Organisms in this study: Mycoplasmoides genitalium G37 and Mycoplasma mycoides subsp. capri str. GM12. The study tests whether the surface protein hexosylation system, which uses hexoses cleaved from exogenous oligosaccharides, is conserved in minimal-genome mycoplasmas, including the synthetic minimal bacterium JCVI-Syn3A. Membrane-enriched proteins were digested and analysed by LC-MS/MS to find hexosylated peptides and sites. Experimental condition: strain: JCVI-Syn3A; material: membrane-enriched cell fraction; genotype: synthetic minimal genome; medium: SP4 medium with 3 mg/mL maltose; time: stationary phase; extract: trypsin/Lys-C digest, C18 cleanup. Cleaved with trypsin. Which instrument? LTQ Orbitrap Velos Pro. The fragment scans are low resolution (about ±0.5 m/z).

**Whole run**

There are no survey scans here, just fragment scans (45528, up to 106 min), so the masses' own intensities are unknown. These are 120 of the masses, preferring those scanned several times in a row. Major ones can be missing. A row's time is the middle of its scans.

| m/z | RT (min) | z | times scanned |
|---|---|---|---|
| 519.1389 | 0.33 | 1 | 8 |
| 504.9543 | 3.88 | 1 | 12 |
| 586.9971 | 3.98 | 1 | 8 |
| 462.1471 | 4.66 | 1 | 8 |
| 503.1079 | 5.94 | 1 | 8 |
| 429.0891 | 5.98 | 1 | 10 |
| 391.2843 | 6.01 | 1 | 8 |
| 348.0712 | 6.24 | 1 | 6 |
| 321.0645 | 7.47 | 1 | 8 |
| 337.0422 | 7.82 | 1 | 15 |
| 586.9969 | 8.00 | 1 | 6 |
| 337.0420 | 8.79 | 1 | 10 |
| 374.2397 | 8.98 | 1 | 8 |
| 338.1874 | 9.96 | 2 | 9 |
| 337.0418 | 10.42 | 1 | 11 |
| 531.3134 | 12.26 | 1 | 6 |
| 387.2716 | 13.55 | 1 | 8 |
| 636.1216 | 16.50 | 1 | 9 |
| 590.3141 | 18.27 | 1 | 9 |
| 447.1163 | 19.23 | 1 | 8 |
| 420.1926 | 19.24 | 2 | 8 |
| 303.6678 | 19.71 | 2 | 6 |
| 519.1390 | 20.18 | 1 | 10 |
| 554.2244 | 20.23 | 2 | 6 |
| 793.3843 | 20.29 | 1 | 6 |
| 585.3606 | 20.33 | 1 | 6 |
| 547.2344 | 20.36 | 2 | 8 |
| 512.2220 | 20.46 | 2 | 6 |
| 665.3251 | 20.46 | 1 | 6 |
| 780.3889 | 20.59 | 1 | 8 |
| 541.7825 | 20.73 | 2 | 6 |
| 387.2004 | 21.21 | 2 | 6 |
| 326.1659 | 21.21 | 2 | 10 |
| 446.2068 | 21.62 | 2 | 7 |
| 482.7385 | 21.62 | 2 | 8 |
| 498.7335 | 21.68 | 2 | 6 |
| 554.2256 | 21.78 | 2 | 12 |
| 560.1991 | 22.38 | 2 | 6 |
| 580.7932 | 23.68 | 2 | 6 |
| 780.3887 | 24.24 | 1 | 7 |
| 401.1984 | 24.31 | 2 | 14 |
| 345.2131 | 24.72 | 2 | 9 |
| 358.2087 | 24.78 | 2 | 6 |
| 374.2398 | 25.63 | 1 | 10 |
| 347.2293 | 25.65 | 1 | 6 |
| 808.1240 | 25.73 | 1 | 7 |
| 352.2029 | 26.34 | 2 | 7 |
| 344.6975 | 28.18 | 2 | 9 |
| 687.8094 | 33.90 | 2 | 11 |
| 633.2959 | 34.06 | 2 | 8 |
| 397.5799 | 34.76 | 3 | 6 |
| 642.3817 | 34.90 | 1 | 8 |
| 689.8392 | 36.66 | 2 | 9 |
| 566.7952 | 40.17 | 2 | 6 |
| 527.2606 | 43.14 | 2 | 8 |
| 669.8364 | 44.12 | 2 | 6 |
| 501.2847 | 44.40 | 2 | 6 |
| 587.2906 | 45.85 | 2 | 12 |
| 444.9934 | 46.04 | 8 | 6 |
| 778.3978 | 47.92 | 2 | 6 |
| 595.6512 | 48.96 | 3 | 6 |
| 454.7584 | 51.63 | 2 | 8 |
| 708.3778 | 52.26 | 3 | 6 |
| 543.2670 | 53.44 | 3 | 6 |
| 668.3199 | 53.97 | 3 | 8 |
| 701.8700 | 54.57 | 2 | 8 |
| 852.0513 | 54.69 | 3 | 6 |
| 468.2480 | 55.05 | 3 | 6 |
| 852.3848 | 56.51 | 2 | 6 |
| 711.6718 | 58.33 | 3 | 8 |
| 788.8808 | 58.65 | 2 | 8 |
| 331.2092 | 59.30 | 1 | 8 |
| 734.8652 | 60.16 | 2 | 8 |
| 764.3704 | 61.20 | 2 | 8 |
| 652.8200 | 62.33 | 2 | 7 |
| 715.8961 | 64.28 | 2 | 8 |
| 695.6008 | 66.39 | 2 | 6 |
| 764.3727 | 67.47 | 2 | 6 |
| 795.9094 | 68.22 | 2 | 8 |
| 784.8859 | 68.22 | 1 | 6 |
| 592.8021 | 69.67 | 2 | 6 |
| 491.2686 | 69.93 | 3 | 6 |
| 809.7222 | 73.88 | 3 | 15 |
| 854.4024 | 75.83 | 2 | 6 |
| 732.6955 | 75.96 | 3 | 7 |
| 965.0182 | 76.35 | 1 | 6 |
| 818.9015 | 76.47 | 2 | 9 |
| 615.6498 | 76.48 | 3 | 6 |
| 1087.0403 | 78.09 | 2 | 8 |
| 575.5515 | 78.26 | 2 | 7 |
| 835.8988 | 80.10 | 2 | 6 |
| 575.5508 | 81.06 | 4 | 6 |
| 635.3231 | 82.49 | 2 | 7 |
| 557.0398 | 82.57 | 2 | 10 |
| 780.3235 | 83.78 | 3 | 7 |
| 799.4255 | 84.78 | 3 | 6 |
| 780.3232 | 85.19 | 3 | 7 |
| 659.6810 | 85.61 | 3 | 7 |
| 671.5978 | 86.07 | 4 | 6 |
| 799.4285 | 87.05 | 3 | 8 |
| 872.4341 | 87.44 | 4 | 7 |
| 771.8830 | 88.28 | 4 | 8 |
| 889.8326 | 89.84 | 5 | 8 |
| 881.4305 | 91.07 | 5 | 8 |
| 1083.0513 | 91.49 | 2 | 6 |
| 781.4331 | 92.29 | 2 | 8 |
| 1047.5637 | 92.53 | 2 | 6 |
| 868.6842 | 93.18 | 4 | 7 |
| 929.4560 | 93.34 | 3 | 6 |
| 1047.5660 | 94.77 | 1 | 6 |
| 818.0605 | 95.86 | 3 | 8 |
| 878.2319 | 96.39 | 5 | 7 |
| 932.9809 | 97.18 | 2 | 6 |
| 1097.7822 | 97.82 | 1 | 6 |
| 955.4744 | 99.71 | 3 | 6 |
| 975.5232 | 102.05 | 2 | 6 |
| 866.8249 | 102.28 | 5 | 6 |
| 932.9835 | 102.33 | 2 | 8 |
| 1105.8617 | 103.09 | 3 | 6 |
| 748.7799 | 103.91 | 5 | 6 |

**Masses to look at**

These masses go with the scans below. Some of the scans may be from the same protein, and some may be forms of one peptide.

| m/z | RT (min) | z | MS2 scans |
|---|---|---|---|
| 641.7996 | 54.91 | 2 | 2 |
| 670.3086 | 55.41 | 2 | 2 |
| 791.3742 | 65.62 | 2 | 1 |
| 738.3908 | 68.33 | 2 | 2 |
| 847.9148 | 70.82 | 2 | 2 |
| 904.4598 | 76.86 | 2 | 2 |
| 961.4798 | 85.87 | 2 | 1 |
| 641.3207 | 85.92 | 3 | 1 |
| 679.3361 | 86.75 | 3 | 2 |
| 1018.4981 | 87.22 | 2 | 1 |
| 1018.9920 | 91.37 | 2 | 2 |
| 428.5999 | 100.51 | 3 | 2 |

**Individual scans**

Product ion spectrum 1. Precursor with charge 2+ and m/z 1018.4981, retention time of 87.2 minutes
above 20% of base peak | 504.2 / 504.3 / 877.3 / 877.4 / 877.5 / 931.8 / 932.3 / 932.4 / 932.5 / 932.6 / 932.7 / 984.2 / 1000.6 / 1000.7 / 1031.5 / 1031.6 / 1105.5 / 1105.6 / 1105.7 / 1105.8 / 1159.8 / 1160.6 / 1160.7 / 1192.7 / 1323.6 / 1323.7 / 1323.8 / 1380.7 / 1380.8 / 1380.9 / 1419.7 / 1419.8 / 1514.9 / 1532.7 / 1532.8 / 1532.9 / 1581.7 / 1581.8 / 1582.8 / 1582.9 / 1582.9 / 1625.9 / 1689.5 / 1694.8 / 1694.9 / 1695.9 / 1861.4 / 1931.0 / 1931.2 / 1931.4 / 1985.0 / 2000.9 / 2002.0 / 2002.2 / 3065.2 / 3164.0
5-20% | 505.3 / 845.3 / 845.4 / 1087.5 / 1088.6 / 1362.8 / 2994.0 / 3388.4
Match: NNIIDSGYEVSNLINENK (prob. 90%)
From: Adenylosuccinate synthetase (purA, Q6MSC7, Mycoplasma mycoides)
Peak annotations: 504.2 [y4] | 877.4 [b8] | 1087.5 [b10-H2O] | 1088.6 [b10-NH3] | 1105.7 [b10] | 1159.8 [y10] | 1192.7 [b11] | 1362.8 [y12-NH3] | 1419.7 [b13] | 1514.9 [b14-H2O] | 1532.8 [b14] | 1581.8 [y14] | 1694.9 [y15] | 1695.9 [y15 isotope]

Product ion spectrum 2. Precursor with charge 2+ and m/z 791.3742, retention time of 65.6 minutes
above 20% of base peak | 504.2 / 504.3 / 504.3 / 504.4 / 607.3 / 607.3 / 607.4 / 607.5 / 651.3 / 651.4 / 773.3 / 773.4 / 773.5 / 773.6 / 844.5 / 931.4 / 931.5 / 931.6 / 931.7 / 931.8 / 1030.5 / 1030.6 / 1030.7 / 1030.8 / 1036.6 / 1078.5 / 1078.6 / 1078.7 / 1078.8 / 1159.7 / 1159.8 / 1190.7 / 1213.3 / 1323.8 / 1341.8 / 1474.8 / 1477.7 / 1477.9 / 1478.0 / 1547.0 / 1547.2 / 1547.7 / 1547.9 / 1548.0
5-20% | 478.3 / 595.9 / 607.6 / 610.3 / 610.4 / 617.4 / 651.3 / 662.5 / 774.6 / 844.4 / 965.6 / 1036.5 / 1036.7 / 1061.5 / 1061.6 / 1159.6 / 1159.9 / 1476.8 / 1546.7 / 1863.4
Against scan 1, the neutral mass is about 454.25 Da lighter. The peaks in common include scan 1's y4 and y10. Shifted by that mass: that scan's b10 to 651.3 (b6 here), b13 to 965.6 (b9 here), b14 to 1078.6 (b10 here).
Match: DSGYEVSNLINENK (prob. 90%)
From: Adenylosuccinate synthetase (purA, Q6MSC7, Mycoplasma mycoides)
Peak annotations: 504.3 [y4] | 617.4 [y5] | 651.3 [b6] | 844.5 [y7] | 931.6 [y8] | 965.6 [b9] | 1030.6 [y9] | 1061.6 [b10-NH3] | 1078.6 [b10] | 1159.7 [y10]

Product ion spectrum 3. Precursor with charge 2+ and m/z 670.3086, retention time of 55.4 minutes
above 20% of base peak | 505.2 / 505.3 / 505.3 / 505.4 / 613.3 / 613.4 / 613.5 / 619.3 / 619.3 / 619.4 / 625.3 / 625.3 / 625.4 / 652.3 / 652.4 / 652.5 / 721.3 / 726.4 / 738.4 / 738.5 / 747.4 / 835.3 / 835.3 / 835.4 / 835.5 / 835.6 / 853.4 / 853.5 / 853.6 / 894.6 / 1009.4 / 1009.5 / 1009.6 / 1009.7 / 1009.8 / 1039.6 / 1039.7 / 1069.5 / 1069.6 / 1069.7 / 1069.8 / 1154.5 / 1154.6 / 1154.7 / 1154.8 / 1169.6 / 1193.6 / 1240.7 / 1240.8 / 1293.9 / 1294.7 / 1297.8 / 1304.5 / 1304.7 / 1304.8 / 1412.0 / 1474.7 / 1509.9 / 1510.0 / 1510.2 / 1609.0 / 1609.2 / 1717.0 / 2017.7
Match: (cam)-IC(cam)DFQNPNFK (prob. 40%)
From: Adenylosuccinate synthetase (purA, Q6MSC7, Mycoplasma mycoides), if the peptide is right
Peak annotations: 505.3 [y4] | 619.3 [y5] | 721.3 [b5] | 747.4 [y6] | 835.4 [b6] | 894.6 [y7] | 1009.6 [y8] | 1169.6 [y9] | 1193.6 [b9]

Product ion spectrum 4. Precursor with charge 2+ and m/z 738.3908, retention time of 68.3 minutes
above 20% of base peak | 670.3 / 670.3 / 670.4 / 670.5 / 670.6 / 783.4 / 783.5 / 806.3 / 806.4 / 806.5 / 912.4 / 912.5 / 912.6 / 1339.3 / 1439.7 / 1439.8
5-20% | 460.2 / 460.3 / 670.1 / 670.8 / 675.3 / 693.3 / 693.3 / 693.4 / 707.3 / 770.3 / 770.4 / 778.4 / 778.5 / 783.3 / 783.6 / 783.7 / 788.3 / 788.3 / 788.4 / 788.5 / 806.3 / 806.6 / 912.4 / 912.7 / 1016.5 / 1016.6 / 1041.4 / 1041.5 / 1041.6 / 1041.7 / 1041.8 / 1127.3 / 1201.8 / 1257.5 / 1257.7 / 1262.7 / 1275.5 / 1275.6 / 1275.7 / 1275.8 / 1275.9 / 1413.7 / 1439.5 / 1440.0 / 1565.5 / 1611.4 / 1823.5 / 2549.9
Match: VTSFEELPINAQK (prob. 99%)
From: Adenylosuccinate synthetase (purA, Q6MSC7, Mycoplasma mycoides)
Peak annotations: 460.3 [y4] | 670.4 [y6] | 675.3 [b6-H2O] | 693.3 [b6] | 778.4 [a7] | 783.4 [y7] | 788.3 [b7-H2O] | 806.4 [b7] | 912.5 [y8] | 1016.5 [b9] | 1041.6 [y9] | 1201.8 [b11] | 1257.7 [y11-H2O] | 1275.7 [y11]

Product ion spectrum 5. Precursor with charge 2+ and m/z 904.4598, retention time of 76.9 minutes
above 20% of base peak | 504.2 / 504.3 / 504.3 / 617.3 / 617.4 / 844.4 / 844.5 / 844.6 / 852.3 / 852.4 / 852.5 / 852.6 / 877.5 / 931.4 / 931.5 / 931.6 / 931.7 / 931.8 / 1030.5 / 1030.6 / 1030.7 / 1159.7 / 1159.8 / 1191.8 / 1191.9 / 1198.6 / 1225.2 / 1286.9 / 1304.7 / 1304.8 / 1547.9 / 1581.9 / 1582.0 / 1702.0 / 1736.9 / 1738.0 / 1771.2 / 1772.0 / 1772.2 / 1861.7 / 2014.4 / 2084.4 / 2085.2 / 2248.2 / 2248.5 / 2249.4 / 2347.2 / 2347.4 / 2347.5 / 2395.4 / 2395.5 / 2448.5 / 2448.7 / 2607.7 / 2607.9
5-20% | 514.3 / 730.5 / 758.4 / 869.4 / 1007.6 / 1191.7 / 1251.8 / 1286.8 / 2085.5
Relative to scan 2, the neutral mass is about 226.17 Da heavier. The peaks in common include that scan's y4, y5, y7, y8, y9 and y10. Shifted by that mass: that scan's b6 to 877.5 (b8 here), b9 to 1191.8 (b11 here), b10 to 1304.8 (b12 here).
Match: IIDSGYEVSNLINENK (prob. 90%)
From: Adenylosuccinate synthetase (purA, Q6MSC7, Mycoplasma mycoides)
Peak annotations: 504.3 [y4] | 617.4 [y5] | 730.5 [y6] | 844.5 [y7] | 877.5 [b8] | 931.6 [y8] | 1030.6 [y9] | 1159.7 [y10] | 1191.8 [b11] | 1286.9 [b12-H2O] | 1304.8 [b12] | 1547.9 [b14] | 1581.9 [y14]

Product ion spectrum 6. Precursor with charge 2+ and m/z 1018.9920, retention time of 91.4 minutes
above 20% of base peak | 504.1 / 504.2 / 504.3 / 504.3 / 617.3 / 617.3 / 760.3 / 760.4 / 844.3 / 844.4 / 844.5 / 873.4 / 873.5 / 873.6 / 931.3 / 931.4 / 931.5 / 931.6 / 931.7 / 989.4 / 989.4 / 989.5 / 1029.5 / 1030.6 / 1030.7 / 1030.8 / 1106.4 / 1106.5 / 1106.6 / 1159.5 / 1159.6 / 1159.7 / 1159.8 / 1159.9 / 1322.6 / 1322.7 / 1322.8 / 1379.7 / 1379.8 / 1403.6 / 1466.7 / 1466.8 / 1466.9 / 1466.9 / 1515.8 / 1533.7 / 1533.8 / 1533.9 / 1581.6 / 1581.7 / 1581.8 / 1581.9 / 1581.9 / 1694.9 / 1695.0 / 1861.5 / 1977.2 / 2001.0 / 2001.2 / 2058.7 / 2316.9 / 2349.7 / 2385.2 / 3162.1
Compared with scan 1, the neutral mass is about 0.99 Da heavier. Recurring here: scan 1's y4, y10, y14 and y15.
Match: N(deam)NIIDSGYEVSNLINENK (prob. 50%); alternatively NN(deam)IIDSGYEVSNLINENK (prob. 45%)
Positional isomers that this scan does not fully resolve.
From: Adenylosuccinate synthetase (purA, Q6MSC7, Mycoplasma mycoides)
Peak annotations (first sequence): 504.2 [y4] | 617.3 [y5] | 844.4 [y7] | 931.4 [y8] | 989.4 [b9-H2O] | 1030.6 [y9] | 1106.5 [b10] | 1159.7 [y10] | 1322.7 [y11] | 1379.8 [y12] | 1403.6 [b13-NH3] | 1466.7 [y13] | 1515.8 [b14-H2O] | 1533.8 [b14] | 1581.8 [y14] | 1694.9 [y15]

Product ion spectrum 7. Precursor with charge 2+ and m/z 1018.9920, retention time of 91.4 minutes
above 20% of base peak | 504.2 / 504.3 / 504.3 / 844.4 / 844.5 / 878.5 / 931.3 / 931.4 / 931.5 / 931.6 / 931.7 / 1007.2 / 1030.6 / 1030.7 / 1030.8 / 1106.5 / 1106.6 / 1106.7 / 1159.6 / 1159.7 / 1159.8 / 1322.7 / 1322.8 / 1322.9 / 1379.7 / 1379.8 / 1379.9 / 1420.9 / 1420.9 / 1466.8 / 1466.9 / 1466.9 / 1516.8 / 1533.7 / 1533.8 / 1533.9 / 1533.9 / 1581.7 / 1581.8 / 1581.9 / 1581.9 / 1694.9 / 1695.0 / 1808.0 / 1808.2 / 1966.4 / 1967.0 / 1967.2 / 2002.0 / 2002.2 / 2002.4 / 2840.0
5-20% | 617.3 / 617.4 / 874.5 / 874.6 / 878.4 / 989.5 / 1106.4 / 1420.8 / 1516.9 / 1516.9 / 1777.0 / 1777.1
Compared with scan 1, this peptide measures about 0.99 Da heavier. The peaks in common include that scan's y4, y10, y14 and y15.
Match: N(deam)NIIDSGYEVSNLINENK (prob. 55%); alternatively NN(deam)IIDSGYEVSNLINENK (prob. 40%)
Positional isomers that this scan does not fully resolve.
From: Adenylosuccinate synthetase (purA, Q6MSC7, Mycoplasma mycoides)
Peak annotations (first sequence): 504.3 [y4] | 617.3 [y5] | 844.4 [y7] | 878.5 [b8] | 931.5 [y8] | 989.5 [b9-H2O] | 1030.7 [y9] | 1106.6 [b10] | 1159.7 [y10] | 1322.8 [y11] | 1379.8 [y12] | 1420.9 [b13] | 1466.9 [y13] | 1516.8 [b14-NH3] | 1533.8 [b14] | 1581.9 [y14] | 1694.9 [y15] | 1777.1 [b16] | 1808.0 [y16]

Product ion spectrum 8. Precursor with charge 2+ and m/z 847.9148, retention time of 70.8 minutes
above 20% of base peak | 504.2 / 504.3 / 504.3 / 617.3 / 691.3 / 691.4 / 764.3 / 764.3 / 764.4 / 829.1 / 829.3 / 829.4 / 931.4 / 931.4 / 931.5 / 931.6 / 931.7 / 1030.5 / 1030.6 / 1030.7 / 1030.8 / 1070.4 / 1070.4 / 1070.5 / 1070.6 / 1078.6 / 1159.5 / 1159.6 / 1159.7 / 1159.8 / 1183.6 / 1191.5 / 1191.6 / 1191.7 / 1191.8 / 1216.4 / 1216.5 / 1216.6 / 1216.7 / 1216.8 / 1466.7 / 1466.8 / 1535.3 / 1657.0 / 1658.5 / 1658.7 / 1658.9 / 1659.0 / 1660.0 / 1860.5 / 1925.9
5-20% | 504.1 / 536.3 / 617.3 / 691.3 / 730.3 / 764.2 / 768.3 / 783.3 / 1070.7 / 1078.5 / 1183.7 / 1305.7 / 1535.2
Relative to scan 2, the neutral mass is about 113.08 Da heavier. Recurring here: that scan's y4, y5, y8, y9 and y10. Shifted by that mass: scan 2's b6 to 764.3 (b7 here), b9 to 1078.6 (b10 here), b10 to 1191.7 (b11 here).
Match: IDSGYEVSNLINENK (prob. 99%)
From: Adenylosuccinate synthetase (purA, Q6MSC7, Mycoplasma mycoides)
Peak annotations: 504.3 [y4] | 536.3 [b5] | 617.3 [y5] | 730.3 [y6] | 764.3 [b7] | 931.5 [y8] | 1030.7 [y9] | 1078.6 [b10] | 1159.7 [y10] | 1191.7 [b11] | 1305.7 [b12] | 1466.7 [y13]

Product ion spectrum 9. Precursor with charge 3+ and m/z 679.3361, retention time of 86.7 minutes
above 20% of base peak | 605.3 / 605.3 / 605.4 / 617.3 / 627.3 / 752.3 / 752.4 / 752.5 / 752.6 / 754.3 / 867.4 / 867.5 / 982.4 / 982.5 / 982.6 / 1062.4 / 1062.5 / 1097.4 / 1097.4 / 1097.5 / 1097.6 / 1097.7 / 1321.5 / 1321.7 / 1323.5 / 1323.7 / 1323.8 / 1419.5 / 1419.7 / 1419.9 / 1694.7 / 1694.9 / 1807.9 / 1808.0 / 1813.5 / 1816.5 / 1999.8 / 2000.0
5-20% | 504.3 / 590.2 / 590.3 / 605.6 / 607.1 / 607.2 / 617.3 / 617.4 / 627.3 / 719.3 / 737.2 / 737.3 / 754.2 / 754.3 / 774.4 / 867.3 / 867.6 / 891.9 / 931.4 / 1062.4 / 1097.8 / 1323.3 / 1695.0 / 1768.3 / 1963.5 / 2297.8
The same neutral mass as scan 1, in a different charge state and at about the same time. Recurring here: that scan's b13, y4 and y15.
Match: NNIIDSGYEVSNLINENK (prob. 90%)
From: Adenylosuccinate synthetase (purA, Q6MSC7, Mycoplasma mycoides)
Peak annotations: 504.3 [y4] | 617.3 [y5] | 931.4 [y8] | 1419.7 [b13] | 1694.9 [y15] | 1807.9 [y16]

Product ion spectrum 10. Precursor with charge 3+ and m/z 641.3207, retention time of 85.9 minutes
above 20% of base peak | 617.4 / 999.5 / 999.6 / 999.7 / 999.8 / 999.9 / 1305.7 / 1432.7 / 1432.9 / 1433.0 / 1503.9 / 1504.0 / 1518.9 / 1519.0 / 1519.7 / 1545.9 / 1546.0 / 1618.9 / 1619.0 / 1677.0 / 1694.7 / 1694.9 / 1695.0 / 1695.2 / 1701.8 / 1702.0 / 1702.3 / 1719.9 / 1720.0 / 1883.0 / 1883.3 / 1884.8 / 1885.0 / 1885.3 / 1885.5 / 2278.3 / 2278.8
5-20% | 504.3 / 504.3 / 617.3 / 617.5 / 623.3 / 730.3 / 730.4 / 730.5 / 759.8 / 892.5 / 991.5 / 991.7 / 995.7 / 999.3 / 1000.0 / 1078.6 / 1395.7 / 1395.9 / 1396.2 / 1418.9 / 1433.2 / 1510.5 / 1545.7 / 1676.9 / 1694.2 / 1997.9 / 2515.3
Compared with scan 5, this peptide measures about 114.04 Da heavier. Shared peaks include scan 5's y4, y5 and y6. Shifted by that mass: scan 5's b8 to 991.5 (b9 here), b11 to 1305.7 (b12 here), b12 to 1418.9 (b13 here).
Match: NIIDSGYEVSNLINENK (prob. 55%)
From: Adenylosuccinate synthetase (purA, Q6MSC7, Mycoplasma mycoides), if the peptide is right
Peak annotations: 504.3 [y4] | 617.4 [y5] | 730.4 [y6] | 892.5 [b8] | 991.5 [b9] | 1078.6 [b10] | 1305.7 [b12] | 1418.9 [b13] | 1676.9 [y15-H2O] | 1695.0 [y15]

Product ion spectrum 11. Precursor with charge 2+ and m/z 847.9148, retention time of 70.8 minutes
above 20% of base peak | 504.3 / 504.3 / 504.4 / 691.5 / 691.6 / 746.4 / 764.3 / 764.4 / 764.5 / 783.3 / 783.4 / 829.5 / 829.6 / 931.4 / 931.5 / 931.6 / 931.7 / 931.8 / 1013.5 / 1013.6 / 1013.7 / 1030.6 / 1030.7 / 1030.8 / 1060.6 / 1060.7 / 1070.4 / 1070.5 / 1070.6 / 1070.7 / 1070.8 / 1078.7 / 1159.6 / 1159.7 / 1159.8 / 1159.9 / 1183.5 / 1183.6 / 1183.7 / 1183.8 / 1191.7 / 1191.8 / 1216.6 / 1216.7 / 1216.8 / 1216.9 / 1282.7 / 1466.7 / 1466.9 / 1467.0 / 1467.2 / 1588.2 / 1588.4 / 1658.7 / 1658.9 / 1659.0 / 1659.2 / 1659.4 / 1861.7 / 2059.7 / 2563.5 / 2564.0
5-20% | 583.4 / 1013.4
Same precursor as scan 8 and at about the same time. Recurring here: scan 8's b7, b10, b11, y4, y8, y9, y10 and y13.
Match: IDSGYEVSNLINENK (prob. 90%)
From: Adenylosuccinate synthetase (purA, Q6MSC7, Mycoplasma mycoides)
Peak annotations: 504.3 [y4] | 746.4 [b7-H2O] | 764.4 [b7] | 931.6 [y8] | 1013.7 [y9-NH3] | 1030.7 [y9] | 1060.7 [b10-H2O] | 1078.7 [b10] | 1159.8 [y10] | 1191.7 [b11] | 1466.9 [y13]

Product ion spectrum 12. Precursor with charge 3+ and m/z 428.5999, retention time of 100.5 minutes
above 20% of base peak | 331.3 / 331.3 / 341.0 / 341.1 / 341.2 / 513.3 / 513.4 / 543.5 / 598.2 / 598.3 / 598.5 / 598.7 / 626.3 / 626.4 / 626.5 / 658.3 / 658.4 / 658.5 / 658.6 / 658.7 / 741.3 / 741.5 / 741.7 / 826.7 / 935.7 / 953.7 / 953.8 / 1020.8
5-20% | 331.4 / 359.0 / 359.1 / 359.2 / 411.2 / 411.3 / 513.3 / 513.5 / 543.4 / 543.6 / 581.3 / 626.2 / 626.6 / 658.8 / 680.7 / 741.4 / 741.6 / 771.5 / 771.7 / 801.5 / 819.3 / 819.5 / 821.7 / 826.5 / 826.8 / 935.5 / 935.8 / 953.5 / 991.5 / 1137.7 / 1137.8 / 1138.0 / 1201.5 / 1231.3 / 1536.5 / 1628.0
Match: RIGWLDLVALK (prob. 90%)
From: Adenylosuccinate synthetase (purA, Q6MSC7, Mycoplasma mycoides)
Peak annotations: 331.3 [y3] | 513.3 [b4] | 543.5 [y5] | 626.5 [b5] | 658.5 [y6] | 741.5 [b6] | 771.7 [y7] | 935.7 [b8-H2O] | 953.7 [b8] | 1137.8 [b10]

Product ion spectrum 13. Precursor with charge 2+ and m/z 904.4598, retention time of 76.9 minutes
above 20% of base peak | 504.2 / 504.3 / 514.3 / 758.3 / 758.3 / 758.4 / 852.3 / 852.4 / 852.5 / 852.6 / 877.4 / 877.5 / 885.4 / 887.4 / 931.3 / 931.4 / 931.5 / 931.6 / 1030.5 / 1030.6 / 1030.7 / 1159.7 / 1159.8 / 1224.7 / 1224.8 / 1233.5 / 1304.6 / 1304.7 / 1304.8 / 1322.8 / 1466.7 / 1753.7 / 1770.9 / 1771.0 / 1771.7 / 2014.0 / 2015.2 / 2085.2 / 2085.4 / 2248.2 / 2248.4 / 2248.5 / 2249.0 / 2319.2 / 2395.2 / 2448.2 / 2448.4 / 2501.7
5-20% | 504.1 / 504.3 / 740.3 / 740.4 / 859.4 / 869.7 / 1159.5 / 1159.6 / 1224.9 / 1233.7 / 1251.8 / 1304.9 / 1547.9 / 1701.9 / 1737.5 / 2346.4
Same precursor as scan 5 and at about the same time. Shared peaks include that scan's b8, b12, b14, y4, y8, y9 and y10.
Match: IIDSGYEVSNLINENK (prob. 90%)
From: Adenylosuccinate synthetase (purA, Q6MSC7, Mycoplasma mycoides)
Peak annotations: 504.2 [y4] | 859.4 [b8-H2O] | 877.4 [b8] | 931.5 [y8] | 1030.6 [y9] | 1159.7 [y10] | 1304.7 [b12] | 1322.8 [y11] | 1466.7 [y13] | 1547.9 [b14]

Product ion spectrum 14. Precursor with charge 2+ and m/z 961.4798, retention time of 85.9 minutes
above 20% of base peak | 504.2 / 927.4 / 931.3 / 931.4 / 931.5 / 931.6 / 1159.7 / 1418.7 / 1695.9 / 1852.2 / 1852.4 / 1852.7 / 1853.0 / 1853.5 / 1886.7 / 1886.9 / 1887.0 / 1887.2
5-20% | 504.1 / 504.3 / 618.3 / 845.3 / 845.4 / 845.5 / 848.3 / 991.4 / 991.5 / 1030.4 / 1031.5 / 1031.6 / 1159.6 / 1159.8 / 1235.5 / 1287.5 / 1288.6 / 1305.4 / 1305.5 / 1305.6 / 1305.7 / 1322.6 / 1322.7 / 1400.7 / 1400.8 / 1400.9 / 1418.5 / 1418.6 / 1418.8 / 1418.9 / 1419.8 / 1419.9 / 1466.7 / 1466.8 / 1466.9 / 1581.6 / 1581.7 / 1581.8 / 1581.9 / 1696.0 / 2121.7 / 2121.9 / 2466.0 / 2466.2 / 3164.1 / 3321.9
Against scan 1, this peptide measures about 114.04 Da lighter. Recurring here: that scan's y4, y10 and y14. Moved by the same mass: that scan's b10 to 991.4 (b9 here), b13 to 1305.6 (b12 here), b14 to 1418.7 (b13 here).
Match: NIIDSGYEVSNLINENK (prob. 90%)
From: Adenylosuccinate synthetase (purA, Q6MSC7, Mycoplasma mycoides)
Peak annotations: 504.2 [y4] | 848.3 [y15(2+)] | 931.5 [y8] | 991.4 [b9] | 1030.4 [y9] | 1159.7 [y10] | 1287.5 [b12-H2O] | 1305.6 [b12] | 1322.6 [y11] | 1400.8 [b13-H2O] | 1418.7 [b13] | 1466.8 [y13] | 1581.8 [y14]

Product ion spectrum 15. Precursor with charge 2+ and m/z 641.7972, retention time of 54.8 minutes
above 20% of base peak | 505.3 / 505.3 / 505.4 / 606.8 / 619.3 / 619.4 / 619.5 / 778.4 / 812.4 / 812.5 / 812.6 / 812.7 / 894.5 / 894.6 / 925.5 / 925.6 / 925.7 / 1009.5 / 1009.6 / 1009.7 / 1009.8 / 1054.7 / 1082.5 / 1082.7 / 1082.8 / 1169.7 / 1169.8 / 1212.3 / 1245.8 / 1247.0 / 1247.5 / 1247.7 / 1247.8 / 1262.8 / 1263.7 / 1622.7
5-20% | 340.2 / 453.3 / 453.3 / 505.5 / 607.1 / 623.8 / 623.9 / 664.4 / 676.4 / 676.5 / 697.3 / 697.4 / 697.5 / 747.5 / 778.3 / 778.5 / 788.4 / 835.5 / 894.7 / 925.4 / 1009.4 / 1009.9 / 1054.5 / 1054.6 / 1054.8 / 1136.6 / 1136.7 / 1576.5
Match: IC(cam)DFQNPNFK (prob. 90%)
From: Adenylosuccinate synthetase (purA, Q6MSC7, Mycoplasma mycoides)
Peak annotations: 505.3 [y4] | 619.4 [y5] | 664.4 [b5] | 747.5 [y6] | 778.4 [b6] | 894.6 [y7] | 1009.6 [y8] | 1136.6 [b9] | 1169.7 [y9]

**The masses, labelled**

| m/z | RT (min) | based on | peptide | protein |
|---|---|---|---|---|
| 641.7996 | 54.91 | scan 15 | IC(cam)DFQNPNFK | purA |
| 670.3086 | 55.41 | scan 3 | (cam)-IC(cam)DFQNPNFK (only a guess) | purA, if the peptide is right |
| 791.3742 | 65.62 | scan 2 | DSGYEVSNLINENK | purA |
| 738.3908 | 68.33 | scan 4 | VTSFEELPINAQK | purA |
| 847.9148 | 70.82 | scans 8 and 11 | IDSGYEVSNLINENK | purA |
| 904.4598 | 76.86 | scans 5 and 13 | IIDSGYEVSNLINENK | purA |
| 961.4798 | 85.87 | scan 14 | NIIDSGYEVSNLINENK | purA |
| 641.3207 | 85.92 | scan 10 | NIIDSGYEVSNLINENK (uncertain) | purA, if the peptide is right |
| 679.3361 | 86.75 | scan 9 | NNIIDSGYEVSNLINENK | purA |
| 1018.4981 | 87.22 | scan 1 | NNIIDSGYEVSNLINENK | purA |
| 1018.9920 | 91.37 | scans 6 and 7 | N(deam)NIIDSGYEVSNLINENK (site uncertain) | purA |
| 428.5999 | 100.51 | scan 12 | RIGWLDLVALK | purA |

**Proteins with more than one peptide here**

- Scans 1, 2, 4, 5, 6, 7, 8, 9, 11, 12, 13, 14 and 15: 8 peptides of Adenylosuccinate synthetase (purA, Q6MSC7, Mycoplasma mycoides). These scans cover residues 151-160, 201-218, 308-318 and 386-398 of its 432 residues. Scans 3 and 10 may belong here too.